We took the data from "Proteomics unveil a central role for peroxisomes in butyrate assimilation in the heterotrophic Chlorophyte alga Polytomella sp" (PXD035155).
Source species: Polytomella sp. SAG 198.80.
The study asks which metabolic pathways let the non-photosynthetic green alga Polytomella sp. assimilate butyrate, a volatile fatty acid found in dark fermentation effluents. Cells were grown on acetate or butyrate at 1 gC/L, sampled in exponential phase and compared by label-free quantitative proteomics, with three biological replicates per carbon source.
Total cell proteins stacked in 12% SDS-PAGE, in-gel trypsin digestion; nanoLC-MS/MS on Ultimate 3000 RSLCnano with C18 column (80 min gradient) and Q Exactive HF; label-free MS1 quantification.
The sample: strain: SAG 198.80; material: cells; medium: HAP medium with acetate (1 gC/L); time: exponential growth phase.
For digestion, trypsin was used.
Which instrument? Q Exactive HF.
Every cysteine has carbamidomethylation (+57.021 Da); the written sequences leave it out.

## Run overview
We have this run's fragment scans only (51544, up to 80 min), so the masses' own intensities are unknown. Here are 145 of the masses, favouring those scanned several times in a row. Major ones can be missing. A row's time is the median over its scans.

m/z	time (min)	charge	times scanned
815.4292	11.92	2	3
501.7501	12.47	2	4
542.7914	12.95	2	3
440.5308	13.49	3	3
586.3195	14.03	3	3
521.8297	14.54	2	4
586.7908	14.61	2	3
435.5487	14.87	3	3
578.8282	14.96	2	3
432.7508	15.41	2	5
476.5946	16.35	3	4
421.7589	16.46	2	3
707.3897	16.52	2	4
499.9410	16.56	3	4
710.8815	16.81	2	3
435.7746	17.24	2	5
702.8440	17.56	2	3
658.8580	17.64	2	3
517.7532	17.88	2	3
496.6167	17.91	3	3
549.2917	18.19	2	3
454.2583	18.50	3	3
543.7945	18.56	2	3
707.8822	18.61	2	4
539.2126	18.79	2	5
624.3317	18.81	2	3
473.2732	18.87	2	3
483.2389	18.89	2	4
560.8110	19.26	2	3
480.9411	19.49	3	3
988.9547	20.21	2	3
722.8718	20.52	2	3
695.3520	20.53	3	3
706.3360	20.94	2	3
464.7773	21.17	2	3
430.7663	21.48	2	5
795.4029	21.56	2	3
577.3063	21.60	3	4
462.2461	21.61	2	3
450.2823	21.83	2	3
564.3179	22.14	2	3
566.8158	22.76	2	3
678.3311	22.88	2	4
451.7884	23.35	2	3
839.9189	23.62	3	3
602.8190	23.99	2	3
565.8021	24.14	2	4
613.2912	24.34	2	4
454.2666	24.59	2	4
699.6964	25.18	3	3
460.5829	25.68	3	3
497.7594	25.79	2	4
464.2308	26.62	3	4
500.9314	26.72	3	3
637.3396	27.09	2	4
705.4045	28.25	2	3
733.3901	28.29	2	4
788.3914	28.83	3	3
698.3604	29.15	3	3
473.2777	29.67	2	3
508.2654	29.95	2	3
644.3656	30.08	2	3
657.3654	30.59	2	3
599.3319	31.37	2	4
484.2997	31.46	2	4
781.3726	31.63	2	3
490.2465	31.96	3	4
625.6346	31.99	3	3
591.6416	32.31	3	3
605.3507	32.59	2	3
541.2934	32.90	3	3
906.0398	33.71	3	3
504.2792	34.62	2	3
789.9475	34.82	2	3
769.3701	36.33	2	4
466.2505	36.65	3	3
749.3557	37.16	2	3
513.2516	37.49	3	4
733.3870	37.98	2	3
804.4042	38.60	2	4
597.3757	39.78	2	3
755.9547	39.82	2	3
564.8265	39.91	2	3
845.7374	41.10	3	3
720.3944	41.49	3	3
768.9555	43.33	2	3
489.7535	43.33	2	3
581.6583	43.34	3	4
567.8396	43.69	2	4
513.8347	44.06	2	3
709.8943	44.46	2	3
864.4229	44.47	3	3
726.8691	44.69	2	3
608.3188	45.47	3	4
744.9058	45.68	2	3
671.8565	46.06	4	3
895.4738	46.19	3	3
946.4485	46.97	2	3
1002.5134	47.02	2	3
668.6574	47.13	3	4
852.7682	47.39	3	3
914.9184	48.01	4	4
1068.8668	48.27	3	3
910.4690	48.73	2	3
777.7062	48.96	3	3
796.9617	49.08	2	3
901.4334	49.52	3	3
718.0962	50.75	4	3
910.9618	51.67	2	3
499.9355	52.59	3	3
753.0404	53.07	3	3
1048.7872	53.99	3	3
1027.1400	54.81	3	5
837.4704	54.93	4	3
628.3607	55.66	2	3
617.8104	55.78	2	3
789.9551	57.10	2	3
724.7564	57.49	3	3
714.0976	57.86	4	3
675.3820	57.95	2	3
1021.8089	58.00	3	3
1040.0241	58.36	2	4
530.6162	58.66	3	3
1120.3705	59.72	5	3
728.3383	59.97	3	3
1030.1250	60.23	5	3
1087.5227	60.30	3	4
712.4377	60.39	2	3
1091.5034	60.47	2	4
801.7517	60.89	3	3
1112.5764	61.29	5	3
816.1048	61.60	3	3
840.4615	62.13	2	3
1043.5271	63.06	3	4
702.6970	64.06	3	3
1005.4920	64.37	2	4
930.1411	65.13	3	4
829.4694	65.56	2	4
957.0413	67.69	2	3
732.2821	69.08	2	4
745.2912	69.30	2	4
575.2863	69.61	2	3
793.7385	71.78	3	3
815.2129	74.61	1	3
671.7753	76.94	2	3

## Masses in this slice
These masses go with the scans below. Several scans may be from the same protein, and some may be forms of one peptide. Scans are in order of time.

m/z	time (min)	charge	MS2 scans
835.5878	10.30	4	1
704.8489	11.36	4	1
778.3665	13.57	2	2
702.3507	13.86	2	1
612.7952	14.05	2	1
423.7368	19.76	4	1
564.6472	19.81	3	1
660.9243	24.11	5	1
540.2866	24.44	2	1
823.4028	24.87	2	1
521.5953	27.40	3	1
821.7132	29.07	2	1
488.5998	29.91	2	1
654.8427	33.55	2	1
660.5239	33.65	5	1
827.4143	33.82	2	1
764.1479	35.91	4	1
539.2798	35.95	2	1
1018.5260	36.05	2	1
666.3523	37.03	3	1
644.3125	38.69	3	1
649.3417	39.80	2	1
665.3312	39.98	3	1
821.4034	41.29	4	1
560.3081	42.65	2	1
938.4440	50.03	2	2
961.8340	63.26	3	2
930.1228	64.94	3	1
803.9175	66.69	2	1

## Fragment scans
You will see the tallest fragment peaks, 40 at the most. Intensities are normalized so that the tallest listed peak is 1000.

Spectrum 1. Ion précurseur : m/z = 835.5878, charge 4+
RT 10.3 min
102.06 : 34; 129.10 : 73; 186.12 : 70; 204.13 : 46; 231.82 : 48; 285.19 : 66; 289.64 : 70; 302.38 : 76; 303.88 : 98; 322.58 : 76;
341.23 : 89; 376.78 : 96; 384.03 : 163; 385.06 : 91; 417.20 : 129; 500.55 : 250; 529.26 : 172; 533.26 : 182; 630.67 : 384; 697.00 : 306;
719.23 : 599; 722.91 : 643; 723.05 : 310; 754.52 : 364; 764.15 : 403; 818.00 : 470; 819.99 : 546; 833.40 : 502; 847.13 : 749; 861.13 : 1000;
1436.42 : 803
Fragment assignments: -
Rank 1: not identified

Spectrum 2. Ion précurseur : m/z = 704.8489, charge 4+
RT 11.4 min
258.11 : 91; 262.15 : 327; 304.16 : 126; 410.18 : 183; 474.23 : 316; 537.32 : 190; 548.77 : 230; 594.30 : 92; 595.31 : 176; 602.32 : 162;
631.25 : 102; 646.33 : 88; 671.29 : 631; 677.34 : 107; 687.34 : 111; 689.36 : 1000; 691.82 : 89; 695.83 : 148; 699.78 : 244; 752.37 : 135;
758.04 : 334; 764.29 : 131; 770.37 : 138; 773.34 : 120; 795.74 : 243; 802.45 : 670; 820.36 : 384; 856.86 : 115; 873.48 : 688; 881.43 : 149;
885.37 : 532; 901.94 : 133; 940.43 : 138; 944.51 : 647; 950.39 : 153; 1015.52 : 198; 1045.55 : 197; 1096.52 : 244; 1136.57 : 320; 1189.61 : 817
Fragment assignments: AGE internal 258.11, y2 262.15, y4 474.23, y12^2 595.31, y5 602.32, y6 689.36, y22^3 758.04, y23^3 795.74, y7 802.45, y8 873.48, b27^3 881.43, y9 944.51, y10 1045.55, y22^2 1136.57, y12 1189.61
Rank 1: SSAGEIDQARPGQQTTGSTAAISKPDSR, 90%

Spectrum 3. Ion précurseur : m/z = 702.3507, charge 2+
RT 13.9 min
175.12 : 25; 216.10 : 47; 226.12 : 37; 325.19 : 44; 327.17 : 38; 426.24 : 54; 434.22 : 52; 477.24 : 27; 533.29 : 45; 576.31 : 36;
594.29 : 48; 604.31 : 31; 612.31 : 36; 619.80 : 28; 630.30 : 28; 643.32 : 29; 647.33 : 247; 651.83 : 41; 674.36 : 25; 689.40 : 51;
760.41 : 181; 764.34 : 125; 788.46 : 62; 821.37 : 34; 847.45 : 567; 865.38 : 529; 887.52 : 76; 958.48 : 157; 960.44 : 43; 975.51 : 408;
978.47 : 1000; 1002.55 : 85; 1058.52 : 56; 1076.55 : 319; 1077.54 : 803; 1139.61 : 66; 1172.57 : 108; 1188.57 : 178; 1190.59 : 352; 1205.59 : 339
Fragment assignments: y1 175.12, PQ internal 226.12, PQV internal 325.19, b3 327.17, b4 426.24, y10-H2O^2 594.29, y5 604.31, y11-NH3^2 643.32, y11^2 651.83, y6 764.34, y7 865.38, y8 978.47, y9 1077.54, y10-NH3 1188.57, y10 1205.59
Rank 1: TPQVITCNEVSR, 99%

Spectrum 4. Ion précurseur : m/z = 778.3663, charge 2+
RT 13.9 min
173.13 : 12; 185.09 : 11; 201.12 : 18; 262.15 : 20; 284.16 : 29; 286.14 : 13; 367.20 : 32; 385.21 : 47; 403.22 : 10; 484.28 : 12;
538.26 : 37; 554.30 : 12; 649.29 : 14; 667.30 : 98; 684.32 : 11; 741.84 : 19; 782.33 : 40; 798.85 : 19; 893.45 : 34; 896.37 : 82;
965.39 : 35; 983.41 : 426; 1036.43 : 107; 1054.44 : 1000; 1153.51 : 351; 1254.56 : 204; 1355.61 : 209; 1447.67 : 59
Fragment assignments: a2 173.13, b2 201.12, y2 262.15, b3-H2O 284.16, b4-H2O 385.21, b4 403.22, b5-H2O 484.28, y4 538.26, y5-H2O 649.29, y5 667.30, y6 782.33, y7 896.37, y8 983.41, y9-H2O 1036.43, y9 1054.44, y10 1153.51, y11 1254.56, y12 1355.61
Rank 1: VTTTVASNDEFESR, 99%

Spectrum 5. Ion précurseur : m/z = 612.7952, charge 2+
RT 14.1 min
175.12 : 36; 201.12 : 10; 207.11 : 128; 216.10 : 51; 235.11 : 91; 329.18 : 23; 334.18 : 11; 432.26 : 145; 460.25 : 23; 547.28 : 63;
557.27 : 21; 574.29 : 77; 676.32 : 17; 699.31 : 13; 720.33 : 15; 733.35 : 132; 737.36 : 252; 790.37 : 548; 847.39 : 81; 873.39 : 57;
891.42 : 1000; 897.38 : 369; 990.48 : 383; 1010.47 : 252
Fragment assignments: y1 175.12, VT internal 201.12, a2 207.11, b2 235.11, b3 334.18, y4 432.26, y5 547.28, y6 676.32, y7 733.35, y8 790.37, y9 891.42, y10 990.48
Rank 1: SFVTGGEDGTVR, 99%
Probably co-isolated: TNLCYNAVDR [z=2] - b2 216.10, b3 329.18, y4 460.25, y5 574.29, y6 737.36, y7 897.38, y8 1010.47

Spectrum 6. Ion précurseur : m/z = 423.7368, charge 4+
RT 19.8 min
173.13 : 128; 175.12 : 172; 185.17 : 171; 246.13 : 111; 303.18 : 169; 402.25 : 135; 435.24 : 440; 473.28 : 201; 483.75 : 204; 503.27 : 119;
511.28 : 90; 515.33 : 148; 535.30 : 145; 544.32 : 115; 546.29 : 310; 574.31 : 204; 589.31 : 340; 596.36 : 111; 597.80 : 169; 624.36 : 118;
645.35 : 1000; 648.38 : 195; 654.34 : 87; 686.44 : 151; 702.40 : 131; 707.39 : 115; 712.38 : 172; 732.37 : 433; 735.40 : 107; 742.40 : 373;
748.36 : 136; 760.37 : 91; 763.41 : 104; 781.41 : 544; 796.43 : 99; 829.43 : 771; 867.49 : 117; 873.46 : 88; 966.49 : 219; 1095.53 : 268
Fragment assignments: y1 175.12, a2 185.17, y3 435.24, y8^2 483.75, y10^2 597.80, y11-H2O^2 645.35, y11^2 654.34, y6 742.40, y7 829.43, y8 966.49, y9 1095.53
Rank 1: VITALVEHSGHIPYR, 99%

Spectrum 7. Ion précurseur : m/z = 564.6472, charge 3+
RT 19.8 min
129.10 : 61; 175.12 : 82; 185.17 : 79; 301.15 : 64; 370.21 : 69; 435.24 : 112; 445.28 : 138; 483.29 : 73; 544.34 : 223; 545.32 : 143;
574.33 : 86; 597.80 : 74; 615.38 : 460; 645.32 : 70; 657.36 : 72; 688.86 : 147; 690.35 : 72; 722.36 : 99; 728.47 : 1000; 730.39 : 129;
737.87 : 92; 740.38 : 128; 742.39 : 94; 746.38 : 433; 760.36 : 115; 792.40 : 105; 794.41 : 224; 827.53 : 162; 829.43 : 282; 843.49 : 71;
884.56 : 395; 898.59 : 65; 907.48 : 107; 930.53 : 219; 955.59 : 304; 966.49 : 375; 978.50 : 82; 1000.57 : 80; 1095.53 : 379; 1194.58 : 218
The same neutral mass as scan 6, at another charge and at about the same time. Shared peaks include that scan's y1, y3, y6, y7, y8, y9 and y10^2.
Fragment assignments: y1 175.12, a2 185.17, y3 435.24, y10^2 597.80, y13^2 740.38, y6 742.39, y7 829.43, y8 966.49, y9 1095.53, y10 1194.58
Rank 1: VITALVEHSGHIPYR, 99%

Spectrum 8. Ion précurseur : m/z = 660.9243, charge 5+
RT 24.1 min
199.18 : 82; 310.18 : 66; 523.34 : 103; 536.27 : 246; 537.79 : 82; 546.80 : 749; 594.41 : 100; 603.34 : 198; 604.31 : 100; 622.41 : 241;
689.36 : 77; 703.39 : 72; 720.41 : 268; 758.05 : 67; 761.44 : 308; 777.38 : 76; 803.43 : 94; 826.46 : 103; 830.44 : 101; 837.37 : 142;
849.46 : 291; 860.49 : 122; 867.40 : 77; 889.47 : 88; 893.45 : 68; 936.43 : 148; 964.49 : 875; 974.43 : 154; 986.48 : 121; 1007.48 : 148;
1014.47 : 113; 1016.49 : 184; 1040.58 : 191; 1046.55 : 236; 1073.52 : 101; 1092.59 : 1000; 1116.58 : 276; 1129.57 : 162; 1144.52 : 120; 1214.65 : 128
Fragment assignments: y2 310.18, b5 523.34, y4 536.27, a6 594.41, b6 622.41, b8 826.46, y7 837.37, y16^2 893.45, y8 974.43, y18^2 986.48, y10 1144.52
Rank 1: VRPIGVM[+15.9949]GM[+15.9949]LDQGEGDDKLIAVHADDPEYK, 90%

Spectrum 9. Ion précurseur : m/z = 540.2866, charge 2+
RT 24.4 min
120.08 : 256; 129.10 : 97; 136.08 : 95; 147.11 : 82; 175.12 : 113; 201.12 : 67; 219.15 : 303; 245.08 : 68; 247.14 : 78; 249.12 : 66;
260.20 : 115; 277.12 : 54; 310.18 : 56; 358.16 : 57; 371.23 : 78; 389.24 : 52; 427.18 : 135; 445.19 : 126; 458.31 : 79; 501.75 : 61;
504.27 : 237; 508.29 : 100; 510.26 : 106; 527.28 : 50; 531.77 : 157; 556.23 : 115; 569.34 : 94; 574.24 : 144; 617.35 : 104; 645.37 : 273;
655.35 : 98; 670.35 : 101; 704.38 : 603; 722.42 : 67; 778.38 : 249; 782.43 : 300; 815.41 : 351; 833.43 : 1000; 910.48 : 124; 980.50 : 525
Fragment assignments: imm(F) 120.08, y1-H2O 129.10, y1 147.11, SI internal 201.12, a2 219.15, DE internal 245.08, b2 247.14, FE-CO internal 249.12, y2 260.20, FE internal 277.12, IDE internal 358.16, y3-H2O 371.23, y3 389.24, ESID internal 445.19, y4 504.27, y5 617.35, y6 704.38, y7-H2O 815.41, y7 833.43, y8 980.50
Rank 1: VFESIDEIK, 99%

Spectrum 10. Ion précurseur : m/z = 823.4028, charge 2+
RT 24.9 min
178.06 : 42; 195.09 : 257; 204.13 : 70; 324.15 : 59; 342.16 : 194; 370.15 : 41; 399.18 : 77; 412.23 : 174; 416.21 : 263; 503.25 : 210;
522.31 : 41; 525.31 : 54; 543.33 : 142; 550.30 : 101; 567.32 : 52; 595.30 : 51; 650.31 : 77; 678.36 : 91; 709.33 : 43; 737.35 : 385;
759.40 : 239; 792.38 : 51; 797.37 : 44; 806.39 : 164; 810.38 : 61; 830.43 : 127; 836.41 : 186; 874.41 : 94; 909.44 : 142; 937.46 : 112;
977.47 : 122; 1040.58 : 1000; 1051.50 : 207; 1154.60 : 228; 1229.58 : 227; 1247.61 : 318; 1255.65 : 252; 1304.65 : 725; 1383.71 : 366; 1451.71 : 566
Fragment assignments: b2 195.09, y2 204.13, b3-H2O 324.15, b3 342.16, b4 399.18, y4 416.21, y5 503.25, b6 595.30, y6 650.31, y7 737.35, b8-H2O 792.38, b8 810.38, y8 836.41, b9 909.44, y9 937.46, y10 1051.50, y12 1247.61, y13 1304.65, y14 1451.71
Rank 1: GHFGPVNTVSFSPDGK, 99%

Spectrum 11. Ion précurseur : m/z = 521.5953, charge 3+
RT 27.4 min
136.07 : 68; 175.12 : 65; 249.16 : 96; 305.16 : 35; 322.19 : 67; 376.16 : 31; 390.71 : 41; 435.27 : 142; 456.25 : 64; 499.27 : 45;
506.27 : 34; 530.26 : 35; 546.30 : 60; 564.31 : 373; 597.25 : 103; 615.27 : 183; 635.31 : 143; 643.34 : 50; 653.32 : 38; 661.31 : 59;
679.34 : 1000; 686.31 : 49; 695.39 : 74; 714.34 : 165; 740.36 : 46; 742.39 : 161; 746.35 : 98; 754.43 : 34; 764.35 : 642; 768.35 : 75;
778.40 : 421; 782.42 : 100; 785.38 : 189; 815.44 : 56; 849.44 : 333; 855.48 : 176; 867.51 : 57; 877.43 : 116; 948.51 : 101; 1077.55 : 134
Fragment assignments: y1 175.12, y2-NH3 305.16, y2 322.19, y3 435.27, y4-H2O 546.30, y4 564.31, b5-H2O 597.25, b5 615.27, y5 679.34, b6 714.34, b7-NH3 768.35, y6 778.40, b7 785.38, y7 849.44, y8 948.51, y9 1077.55
Rank 1: NENKEVAVDELFR, 99%

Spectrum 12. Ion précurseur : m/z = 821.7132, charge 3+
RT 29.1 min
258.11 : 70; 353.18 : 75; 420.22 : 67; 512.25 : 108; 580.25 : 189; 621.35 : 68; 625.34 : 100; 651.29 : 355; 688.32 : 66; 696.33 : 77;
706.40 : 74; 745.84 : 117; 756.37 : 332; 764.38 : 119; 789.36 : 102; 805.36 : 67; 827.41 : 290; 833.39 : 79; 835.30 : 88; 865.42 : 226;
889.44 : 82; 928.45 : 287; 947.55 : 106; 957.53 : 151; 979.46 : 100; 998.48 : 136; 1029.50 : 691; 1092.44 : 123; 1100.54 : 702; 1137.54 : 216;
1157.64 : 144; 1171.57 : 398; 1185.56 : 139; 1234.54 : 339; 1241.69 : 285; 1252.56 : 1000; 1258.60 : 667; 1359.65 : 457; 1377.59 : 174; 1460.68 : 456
Fragment assignments: b2 258.11, b3-H2O 353.18, y4 512.25, y5 625.34, y6 756.37, y7 827.41, y8 928.45, y9 1029.50, y10 1100.54, y11 1171.57, y12 1258.60, y13 1359.65, y14 1460.68
Rank 1: EQLQMDQETTSAATTAMIEAHR isolated at M+1, 95%

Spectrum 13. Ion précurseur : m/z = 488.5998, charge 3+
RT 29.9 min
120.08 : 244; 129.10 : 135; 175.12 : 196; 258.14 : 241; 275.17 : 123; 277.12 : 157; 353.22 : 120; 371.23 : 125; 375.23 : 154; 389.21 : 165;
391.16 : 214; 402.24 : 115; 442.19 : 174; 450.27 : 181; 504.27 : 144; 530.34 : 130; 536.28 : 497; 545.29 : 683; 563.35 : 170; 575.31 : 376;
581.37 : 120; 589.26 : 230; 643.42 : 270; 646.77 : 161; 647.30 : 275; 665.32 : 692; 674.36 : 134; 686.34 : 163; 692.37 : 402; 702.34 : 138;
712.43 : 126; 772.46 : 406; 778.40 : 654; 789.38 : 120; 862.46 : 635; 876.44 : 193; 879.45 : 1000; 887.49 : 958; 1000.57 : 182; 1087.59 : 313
Fragment assignments: imm(F) 120.08, y1 175.12, y3 402.24, y4 530.34, y5 643.42, y6 772.46, y7 887.49, y8 1000.57, y9 1087.59
Rank 1: VFESIDEIKNLR isolated at M+1, 99%

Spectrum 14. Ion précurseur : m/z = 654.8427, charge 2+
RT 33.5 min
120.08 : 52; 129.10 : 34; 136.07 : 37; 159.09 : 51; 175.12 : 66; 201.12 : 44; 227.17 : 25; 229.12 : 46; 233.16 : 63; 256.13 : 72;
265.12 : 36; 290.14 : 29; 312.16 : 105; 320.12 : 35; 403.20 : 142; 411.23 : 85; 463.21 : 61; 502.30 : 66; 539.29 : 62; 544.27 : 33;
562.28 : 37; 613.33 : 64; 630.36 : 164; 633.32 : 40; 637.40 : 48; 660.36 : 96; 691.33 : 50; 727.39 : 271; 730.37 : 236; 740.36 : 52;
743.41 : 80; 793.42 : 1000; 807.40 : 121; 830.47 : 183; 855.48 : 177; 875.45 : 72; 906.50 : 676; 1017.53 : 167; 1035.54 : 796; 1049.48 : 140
Fragment assignments: imm(Y) 136.07, y1 175.12, VE-CO internal 201.12, VE internal 229.12, b3-H2O 256.13, y2 290.14, y4 502.30, y5-NH3 613.33, y5 630.36, y6 793.42, y7 906.50, y8-H2O 1017.53, y8 1035.54
Rank 1: SSVEIYQVLDR, 99%

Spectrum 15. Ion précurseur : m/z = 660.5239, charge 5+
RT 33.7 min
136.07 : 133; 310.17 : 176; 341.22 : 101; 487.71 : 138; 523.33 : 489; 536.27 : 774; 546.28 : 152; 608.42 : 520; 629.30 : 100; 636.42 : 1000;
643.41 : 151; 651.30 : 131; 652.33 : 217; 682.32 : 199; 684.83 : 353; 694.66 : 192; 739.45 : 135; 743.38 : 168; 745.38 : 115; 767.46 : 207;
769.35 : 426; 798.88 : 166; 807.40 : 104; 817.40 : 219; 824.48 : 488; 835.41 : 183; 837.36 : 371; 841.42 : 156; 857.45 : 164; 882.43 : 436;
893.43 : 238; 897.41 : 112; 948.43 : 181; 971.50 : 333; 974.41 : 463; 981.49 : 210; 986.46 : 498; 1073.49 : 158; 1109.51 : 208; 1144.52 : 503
Compared with scan 8, this peptide measures about 2.00 Da lighter. Shared peaks include scan 8's y2, y4, y7, y8, y10, y16^2 and y18^2.
Fragment assignments: imm(Y) 136.07, y2 310.17, y8^2 487.71, y4 536.27, a6 608.42, y11^2 629.30, b6 636.42, y5 651.30, b7 767.46, y14^2 807.40, b8 824.48, y7 837.36, y16^2 893.43, b9 971.50, y8 974.41, y18^2 986.46, y9 1073.49, y10 1144.52
Rank 1: VR[+14.0157]PIGVMGM[+15.9949]LDQGEGDDKLIAVHADDPEYK, 65%

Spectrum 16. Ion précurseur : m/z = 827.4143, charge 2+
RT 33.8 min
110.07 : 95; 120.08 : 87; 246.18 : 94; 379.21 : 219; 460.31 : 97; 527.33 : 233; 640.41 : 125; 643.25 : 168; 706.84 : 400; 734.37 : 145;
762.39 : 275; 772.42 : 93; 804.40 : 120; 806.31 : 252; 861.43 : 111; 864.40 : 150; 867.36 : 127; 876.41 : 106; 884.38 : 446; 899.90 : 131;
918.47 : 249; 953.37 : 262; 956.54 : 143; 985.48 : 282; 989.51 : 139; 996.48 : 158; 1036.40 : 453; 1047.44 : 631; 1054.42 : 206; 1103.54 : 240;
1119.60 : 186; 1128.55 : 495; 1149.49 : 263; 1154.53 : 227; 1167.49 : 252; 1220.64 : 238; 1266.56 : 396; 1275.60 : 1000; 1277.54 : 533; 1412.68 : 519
Fragment assignments: imm(H) 110.07, imm(F) 120.08, y2 246.18, b3 379.21, y4 460.31, y11^2 706.84, b7-NH3 867.36, b7 884.38, b8 1047.44, y9 1128.55, y10 1275.60, b10-H2O 1277.54, y11 1412.68
Rank 1: LQHFDNEYFTLVK, 99%

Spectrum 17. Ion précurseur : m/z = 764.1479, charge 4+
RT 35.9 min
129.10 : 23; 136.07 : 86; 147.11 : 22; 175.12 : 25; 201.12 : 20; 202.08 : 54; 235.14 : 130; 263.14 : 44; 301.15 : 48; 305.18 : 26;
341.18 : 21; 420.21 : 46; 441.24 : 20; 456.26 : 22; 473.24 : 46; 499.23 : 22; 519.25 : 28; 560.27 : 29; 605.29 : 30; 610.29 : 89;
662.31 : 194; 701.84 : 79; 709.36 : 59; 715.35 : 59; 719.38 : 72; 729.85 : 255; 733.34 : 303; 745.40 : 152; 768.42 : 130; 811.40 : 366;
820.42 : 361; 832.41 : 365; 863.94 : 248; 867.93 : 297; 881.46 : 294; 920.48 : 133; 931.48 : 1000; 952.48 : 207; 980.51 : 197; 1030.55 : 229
Fragment assignments: y1-H2O 129.10, imm(Y) 136.07, y1 147.11, LS internal 201.12, a2 235.14, b2 263.14, y3 305.18, y4 420.21, PIFD internal 473.24, FDHV internal 499.23, y6 605.29, y7 662.31, PIFDHV internal 709.36, y14^2 715.35, y8 733.34, y16^2 820.42, y9 832.41, y17^2 863.94, y18^2 920.48, y10 931.48, y11 1030.55
Rank 1: VYNAGRPVQSAALSPIFDHVVVAGGQDASK, 90%

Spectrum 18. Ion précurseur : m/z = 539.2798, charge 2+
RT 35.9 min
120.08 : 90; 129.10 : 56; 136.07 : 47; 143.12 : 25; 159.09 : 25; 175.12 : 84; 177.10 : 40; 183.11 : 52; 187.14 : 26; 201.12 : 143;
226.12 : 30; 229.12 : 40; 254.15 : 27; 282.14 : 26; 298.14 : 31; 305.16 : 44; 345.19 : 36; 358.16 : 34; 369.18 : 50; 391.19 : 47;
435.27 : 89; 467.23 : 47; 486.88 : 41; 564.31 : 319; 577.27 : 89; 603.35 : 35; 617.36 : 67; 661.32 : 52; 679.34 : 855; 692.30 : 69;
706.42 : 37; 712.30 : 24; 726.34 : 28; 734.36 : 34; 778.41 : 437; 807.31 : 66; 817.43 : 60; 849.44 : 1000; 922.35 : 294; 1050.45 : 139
Relative to scan 11, this peptide measures about 485.22 Da lighter. Recurring here: scan 11's y1, y3, y4, y5, y6 and y7. Shifted by that mass: scan 11's b6 to 229.12 (b2 here).
Fragment assignments: imm(F) 120.08, y1 175.12, a2 201.12, b2 229.12, b3-H2O 282.14, y2-NH3 305.16, y3 435.27, y4 564.31, y5-H2O 661.32, y5 679.34, y6 778.41, y7 849.44
Rank 1: EVAVDELFR, 99%

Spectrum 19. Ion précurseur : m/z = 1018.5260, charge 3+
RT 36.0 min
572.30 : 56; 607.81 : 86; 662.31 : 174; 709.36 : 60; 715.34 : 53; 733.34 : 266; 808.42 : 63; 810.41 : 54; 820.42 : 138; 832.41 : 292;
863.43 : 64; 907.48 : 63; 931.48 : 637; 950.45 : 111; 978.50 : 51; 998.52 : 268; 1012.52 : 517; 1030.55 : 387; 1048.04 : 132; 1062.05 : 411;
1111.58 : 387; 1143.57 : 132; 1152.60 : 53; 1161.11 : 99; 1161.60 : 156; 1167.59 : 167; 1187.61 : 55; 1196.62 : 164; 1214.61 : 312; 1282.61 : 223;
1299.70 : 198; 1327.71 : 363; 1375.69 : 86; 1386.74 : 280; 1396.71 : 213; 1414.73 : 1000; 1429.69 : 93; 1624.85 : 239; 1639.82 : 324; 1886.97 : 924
Same neutral mass as scan 17, in a different charge state and at about the same time. The peaks in common include scan 17's y7, y8, y9, y10, y11 and y16^2.
Fragment assignments: b11^2 572.30, b12^2 607.81, y7 662.31, PIFDHV internal 709.36, y8-H2O 715.34, y8 733.34, y16^2 820.42, y9 832.41, y10 931.48, b19^2 1012.52, y11 1030.55, b20^2 1062.05, b21^2 1111.58, b11 1143.57, b22-NH3^2 1152.60, b22^2 1161.11, y12 1167.59, b23-H2O^2 1187.61, b23^2 1196.62, b12 1214.61, y13 1282.61, a13 1299.70, b13 1327.71, a14 1386.74, b14-H2O 1396.71, b14 1414.73, y14 1429.69, b16 1624.85, y16 1639.82, b18 1886.97
Rank 1: VYNAGRPVQSAALSPIFDHVVVAGGQDASK, 90%

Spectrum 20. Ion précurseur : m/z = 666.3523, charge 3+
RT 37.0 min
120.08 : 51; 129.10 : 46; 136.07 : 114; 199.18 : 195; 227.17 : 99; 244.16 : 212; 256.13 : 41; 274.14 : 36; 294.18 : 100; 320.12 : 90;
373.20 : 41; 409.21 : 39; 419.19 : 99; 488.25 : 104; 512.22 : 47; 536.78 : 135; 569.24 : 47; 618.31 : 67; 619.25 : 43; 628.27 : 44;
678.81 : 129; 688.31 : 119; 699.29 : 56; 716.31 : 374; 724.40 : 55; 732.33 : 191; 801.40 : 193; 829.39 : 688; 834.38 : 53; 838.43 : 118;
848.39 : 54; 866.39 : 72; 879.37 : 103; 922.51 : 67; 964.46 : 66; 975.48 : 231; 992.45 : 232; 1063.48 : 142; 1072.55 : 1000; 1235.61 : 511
Fragment assignments: imm(F) 120.08, y1-H2O 129.10, imm(Y) 136.07, a2 199.18, b2 227.17, y2 244.16, SSV-H2O internal 256.13, SSV internal 274.14, SSVV internal 373.20, y8^2 488.25, YPHN internal 512.22, y9^2 536.78, PHNYG internal 569.24, y10^2 618.31, PHNYGF internal 716.31, y6 724.40, y7 838.43, y9 1072.55, y10 1235.61
Rank 1: ILYSSVVYPHNYGFIPK, 90%

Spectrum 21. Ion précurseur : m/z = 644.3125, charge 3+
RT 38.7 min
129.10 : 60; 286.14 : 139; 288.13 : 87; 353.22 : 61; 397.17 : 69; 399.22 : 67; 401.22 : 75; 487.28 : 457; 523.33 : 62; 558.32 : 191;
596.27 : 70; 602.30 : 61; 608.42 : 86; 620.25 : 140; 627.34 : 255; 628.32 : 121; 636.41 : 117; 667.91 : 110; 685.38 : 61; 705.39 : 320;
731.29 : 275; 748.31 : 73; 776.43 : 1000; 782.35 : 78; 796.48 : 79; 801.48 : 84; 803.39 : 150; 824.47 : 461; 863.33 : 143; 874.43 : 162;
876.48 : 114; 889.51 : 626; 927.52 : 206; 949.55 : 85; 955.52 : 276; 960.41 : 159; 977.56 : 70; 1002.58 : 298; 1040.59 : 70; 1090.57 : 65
Fragment assignments: y1-H2O 129.10, IGVM internal 401.22, a6 608.42, y6 620.25, b6 636.41, y7-NH3 731.29, y7 748.31, b8 824.47, y8 863.33, a9 927.52, b9 955.52
Rank 1: VR[+14.0157]PIGVMGMLDQGEGDDK, 30%

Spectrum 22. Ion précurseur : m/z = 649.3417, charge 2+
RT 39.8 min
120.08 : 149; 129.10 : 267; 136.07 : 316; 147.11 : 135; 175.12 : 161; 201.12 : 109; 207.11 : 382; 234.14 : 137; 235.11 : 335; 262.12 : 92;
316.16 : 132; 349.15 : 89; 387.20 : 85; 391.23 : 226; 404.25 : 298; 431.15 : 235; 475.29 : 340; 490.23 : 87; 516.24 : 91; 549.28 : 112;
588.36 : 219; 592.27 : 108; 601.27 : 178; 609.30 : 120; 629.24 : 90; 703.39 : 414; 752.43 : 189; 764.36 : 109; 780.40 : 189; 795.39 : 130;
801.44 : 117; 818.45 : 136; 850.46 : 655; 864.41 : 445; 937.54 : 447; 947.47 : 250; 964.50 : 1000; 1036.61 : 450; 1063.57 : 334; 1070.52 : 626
Fragment assignments: imm(F) 120.08, y1-H2O 129.10, imm(Y) 136.07, y1 147.11, LS internal 201.12, a2 207.11, y2 234.14, b2 235.11, NF internal 262.12, b3-H2O 316.16, y4 404.25, y5 475.29, NFDI internal 490.23, y6 588.36, y7 703.39, y8 850.46, y9-NH3 947.47, y9 964.50, y10 1063.57
Rank 1: AYVNFDIAGLSK, 99%

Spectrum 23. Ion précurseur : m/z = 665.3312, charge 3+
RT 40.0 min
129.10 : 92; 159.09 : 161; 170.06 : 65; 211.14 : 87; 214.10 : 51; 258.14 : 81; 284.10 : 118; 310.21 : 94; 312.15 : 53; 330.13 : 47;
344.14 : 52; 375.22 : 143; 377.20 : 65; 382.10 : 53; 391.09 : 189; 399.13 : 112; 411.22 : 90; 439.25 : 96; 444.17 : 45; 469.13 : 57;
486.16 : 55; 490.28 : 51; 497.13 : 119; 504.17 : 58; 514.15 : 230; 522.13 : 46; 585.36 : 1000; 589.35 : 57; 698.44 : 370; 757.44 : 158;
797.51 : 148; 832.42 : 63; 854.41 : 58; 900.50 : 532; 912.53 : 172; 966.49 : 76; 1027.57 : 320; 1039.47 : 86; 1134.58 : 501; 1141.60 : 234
Fragment assignments: -
Rank 1: not identified

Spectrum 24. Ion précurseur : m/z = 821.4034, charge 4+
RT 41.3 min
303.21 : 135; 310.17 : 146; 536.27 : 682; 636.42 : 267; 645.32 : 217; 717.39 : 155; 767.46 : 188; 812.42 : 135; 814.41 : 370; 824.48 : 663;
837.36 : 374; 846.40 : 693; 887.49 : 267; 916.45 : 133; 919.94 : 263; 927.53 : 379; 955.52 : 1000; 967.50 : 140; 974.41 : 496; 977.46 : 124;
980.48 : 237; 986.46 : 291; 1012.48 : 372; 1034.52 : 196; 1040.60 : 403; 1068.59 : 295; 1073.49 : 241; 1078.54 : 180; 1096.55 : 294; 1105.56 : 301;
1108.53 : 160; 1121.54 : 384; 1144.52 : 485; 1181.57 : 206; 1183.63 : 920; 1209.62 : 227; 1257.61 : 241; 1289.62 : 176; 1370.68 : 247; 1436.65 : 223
Compared with scan 8, the neutral mass is about 18.00 Da lighter. Recurring here: that scan's y2, y4, y7, y8, y10 and y18^2.
Fragment assignments: y2 310.17, y4 536.27, b6 636.42, b7 767.46, b8 824.48, y7 837.36, b26^3 916.45, a9 927.53, b9 955.52, y8 974.41, y18-H2O^2 977.46, y18^2 986.46, y9 1073.49, b21-H2O^2 1096.55, b21^2 1105.56, y10 1144.52, b11 1183.63, y11 1257.61, y12 1370.68
Rank 1: VR[+14.0157]PIGVMGMLDQGEGDDKLIAVHADDPEYK, 80%

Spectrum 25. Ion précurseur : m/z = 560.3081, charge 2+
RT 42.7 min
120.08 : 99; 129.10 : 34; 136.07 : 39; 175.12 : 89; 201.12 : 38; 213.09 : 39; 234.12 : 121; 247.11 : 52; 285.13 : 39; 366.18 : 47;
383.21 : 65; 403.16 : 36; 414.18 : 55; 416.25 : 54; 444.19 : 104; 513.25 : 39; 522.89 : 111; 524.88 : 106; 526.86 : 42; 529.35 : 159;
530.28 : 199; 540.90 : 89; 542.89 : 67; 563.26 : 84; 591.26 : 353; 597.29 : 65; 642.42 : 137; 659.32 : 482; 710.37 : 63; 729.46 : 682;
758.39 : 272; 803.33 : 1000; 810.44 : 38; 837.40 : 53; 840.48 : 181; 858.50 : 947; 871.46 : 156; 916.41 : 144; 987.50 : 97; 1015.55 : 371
Fragment assignments: imm(F) 120.08, y1 175.12, a2 234.12, y4 529.35, y5 642.42, y6 729.46, y7-H2O 840.48, y7 858.50
Rank 1: NFESLLQIR, 99%

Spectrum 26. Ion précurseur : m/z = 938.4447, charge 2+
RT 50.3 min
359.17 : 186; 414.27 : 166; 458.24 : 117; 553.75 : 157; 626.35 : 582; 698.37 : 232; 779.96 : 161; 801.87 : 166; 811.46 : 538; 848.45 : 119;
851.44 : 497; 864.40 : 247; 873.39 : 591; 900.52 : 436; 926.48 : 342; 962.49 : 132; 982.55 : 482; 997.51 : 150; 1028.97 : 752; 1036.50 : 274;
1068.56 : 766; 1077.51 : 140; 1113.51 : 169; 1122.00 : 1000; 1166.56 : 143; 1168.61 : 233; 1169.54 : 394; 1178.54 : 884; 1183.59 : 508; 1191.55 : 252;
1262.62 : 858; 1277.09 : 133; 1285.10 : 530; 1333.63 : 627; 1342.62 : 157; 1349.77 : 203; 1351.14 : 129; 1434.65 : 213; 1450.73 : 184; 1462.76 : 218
Fragment assignments: y8 962.49, y9 1077.51, y10 1191.55, y11 1262.62, y12 1333.63, y13 1434.65
Rank 1: DALAATAANDMILDLDSR, 90%

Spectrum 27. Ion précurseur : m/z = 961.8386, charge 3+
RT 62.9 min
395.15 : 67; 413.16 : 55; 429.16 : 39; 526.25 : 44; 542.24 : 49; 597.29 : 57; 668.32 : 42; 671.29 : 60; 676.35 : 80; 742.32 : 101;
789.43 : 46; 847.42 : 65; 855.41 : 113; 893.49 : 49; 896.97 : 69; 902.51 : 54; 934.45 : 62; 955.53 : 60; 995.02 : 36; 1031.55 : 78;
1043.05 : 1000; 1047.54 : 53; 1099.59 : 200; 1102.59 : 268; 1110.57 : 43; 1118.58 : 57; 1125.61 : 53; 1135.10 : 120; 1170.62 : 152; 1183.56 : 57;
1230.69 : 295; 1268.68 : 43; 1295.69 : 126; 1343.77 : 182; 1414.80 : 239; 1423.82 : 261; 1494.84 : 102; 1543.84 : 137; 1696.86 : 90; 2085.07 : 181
Fragment assignments: b4-H2O 413.16, PSDE internal 429.16, b5-H2O 526.25, PSDEL internal 542.24, b6-H2O 597.29, b7-H2O 668.32, PSDELE internal 671.29, y6 676.35, y7 789.43, y16^2 893.49, y8 902.51, y9 1031.55, y19^2 1043.05, y20^2 1099.59, y10 1102.59, y21^2 1135.10, y22^2 1170.62, y11 1230.69, y24-H2O^2 1268.68, b25-H2O^2 1295.69, y12 1343.77, y13 1414.80, y14 1543.84, y19 2085.07
Rank 1: EEATLAALPSDELEALKAEIISEAIEK, 99%

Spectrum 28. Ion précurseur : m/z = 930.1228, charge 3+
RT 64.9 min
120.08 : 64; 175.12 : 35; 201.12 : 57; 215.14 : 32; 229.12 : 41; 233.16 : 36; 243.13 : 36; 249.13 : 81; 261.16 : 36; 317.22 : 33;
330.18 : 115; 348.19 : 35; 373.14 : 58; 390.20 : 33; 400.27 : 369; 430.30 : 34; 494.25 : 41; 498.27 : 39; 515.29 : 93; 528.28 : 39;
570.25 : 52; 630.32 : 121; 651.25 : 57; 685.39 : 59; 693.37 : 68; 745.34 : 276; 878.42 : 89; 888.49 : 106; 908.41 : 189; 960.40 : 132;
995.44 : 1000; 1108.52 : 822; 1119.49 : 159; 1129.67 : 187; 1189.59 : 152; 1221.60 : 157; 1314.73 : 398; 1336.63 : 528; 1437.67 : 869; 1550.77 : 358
Fragment assignments: imm(F) 120.08, y1 175.12, b2 201.12, LT internal 215.14, DL internal 229.12, FL-CO internal 233.16, LE internal 243.13, FL internal 261.16, b3-H2O 330.18, b3 348.19, NEE internal 373.14, FLE internal 390.20, y3 400.27, y4-NH3 498.27, y4 515.29, y5 630.32, b6-H2O 685.39, y6 745.34, y7 908.41, y8 995.44, y9 1108.52, y10 1221.60, y11 1336.63, y12 1437.67, y13 1550.77
Rank 1: VTFLELYNEELTDLLSYDDDPKR, 99%

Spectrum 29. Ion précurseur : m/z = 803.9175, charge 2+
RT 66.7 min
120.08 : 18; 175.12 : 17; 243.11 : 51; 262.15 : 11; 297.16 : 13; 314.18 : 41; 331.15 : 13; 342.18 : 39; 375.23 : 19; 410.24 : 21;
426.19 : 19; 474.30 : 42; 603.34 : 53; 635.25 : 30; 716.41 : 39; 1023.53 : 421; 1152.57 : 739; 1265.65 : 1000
Fragment assignments: imm(F) 120.08, y1 175.12, b3 243.11, y2 262.15, a4 314.18, b4 342.18, y3 375.23, y4 474.30, y5 603.34, y8 1023.53, y9 1152.57, y10 1265.65
Rank 1: AGNVIECFIEVLSR, 99%

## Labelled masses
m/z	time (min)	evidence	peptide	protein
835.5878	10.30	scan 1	not assigned	-
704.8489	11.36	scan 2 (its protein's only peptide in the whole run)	SSAGEIDQARPGQQTTGSTAAISKPDSR	Parafibromin (A0A7S0UQC4) (rests on one peptide)
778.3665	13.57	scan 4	VTTTVASNDEFESR	Eukaryotic translation initiation factor 3 subunit I (A0A7S0V0Y0)
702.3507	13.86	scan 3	TPQVITCNEVSR	Kinesin-like protein (A0A7S0V742)
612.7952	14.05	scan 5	SFVTGGEDGTVR	Eukaryotic translation initiation factor 3 subunit I (A0A7S0V0Y0)
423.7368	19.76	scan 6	VITALVEHSGHIPYR	Kinesin-like protein (A0A7S0V742)
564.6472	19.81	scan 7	VITALVEHSGHIPYR	Kinesin-like protein (A0A7S0V742)
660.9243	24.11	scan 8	VRPIGVM[+15.9949]GM[+15.9949]LDQGEGDDKLIAVHADDPEYK	inorganic diphosphatase (A0A7S0YRN4)
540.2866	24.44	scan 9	VFESIDEIK	Uncharacterized protein (A0A7S0YP76)
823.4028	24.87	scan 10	GHFGPVNTVSFSPDGK	Eukaryotic translation initiation factor 3 subunit I (A0A7S0V0Y0)
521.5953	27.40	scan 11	NENKEVAVDELFR	inorganic diphosphatase (A0A7S0YRN4)
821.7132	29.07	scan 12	EQLQMDQETTSAATTAMIEAHR isolated at M+1	Kinesin-like protein (A0A7S0V742)
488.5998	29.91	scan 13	VFESIDEIKNLR isolated at M+1	Uncharacterized protein (A0A7S0YP76)
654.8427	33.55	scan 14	SSVEIYQVLDR	Kinesin-like protein (A0A7S0V742)
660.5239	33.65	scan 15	VR[+14.0157]PIGVMGM[+15.9949]LDQGEGDDKLIAVHADDPEYK (uncertain)	inorganic diphosphatase (A0A7S0YRN4), if the peptide is right
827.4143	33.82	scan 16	LQHFDNEYFTLVK	Eukaryotic translation initiation factor 3 subunit I (A0A7S0V0Y0)
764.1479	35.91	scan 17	VYNAGRPVQSAALSPIFDHVVVAGGQDASK	Eukaryotic translation initiation factor 3 subunit I (A0A7S0V0Y0)
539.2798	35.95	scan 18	EVAVDELFR	inorganic diphosphatase (A0A7S0YRN4)
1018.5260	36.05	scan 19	VYNAGRPVQSAALSPIFDHVVVAGGQDASK	Eukaryotic translation initiation factor 3 subunit I (A0A7S0V0Y0)
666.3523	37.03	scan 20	ILYSSVVYPHNYGFIPK	inorganic diphosphatase (A0A7S0YRN4)
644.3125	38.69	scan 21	VR[+14.0157]PIGVMGMLDQGEGDDK (only a guess)	inorganic diphosphatase (A0A7S0YRN4), if the peptide is right
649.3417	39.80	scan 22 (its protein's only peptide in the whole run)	AYVNFDIAGLSK	DUF7794 domain-containing protein (A0A7S0UR82) (rests on one peptide)
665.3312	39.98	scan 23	not assigned	-
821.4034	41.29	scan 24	VR[+14.0157]PIGVMGMLDQGEGDDKLIAVHADDPEYK (uncertain)	inorganic diphosphatase (A0A7S0YRN4), if the peptide is right
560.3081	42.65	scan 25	NFESLLQIR	Kinesin-like protein (A0A7S0V742)
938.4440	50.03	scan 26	DALAATAANDMILDLDSR	Kinesin-like protein (A0A7S0V742)
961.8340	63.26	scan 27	EEATLAALPSDELEALKAEIISEAIEK	Uncharacterized protein (A0A7S0VJ52)
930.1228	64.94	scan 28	VTFLELYNEELTDLLSYDDDPKR	Kinesin-like protein (A0A7S0V742)
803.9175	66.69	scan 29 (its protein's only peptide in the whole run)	AGNVIECFIEVLSR	Uncharacterized protein (A0A7S0YHP1) (rests on one peptide)

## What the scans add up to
- Scans 3, 6, 7, 12, 14, 25, 26 and 28: 7 peptides of Kinesin-like protein (PPAR00522_LOCUS15796, A0A7S0V742, Polytomella parva). These scans cover residues 36-47, 155-177, 199-209, 291-305, 417-438, 664-672 and 887-904 of its 991 residues.
- Scans 4, 5, 10, 16, 17 and 19: 5 peptides of Eukaryotic translation initiation factor 3 subunit I (PPAR00522_LOCUS12993, A0A7S0V0Y0, Polytomella parva). These scans cover residues 233-276 and 291-331 of its 333 residues.
- Scans 8, 11, 18 and 20: 4 peptides of inorganic diphosphatase (PPAR00522_LOCUS17144, A0A7S0YRN4, Polytomella parva). These scans cover residues 52-68, 95-124 and 150-162 of its 193 residues. Scans 15, 21 and 24 may belong here too.
- Scans 9 and 13: 2 peptides of Uncharacterized protein (PPAR00522_LOCUS20353, A0A7S0YP76, Polytomella parva). These scans cover residues 161-172 of its 217 residues.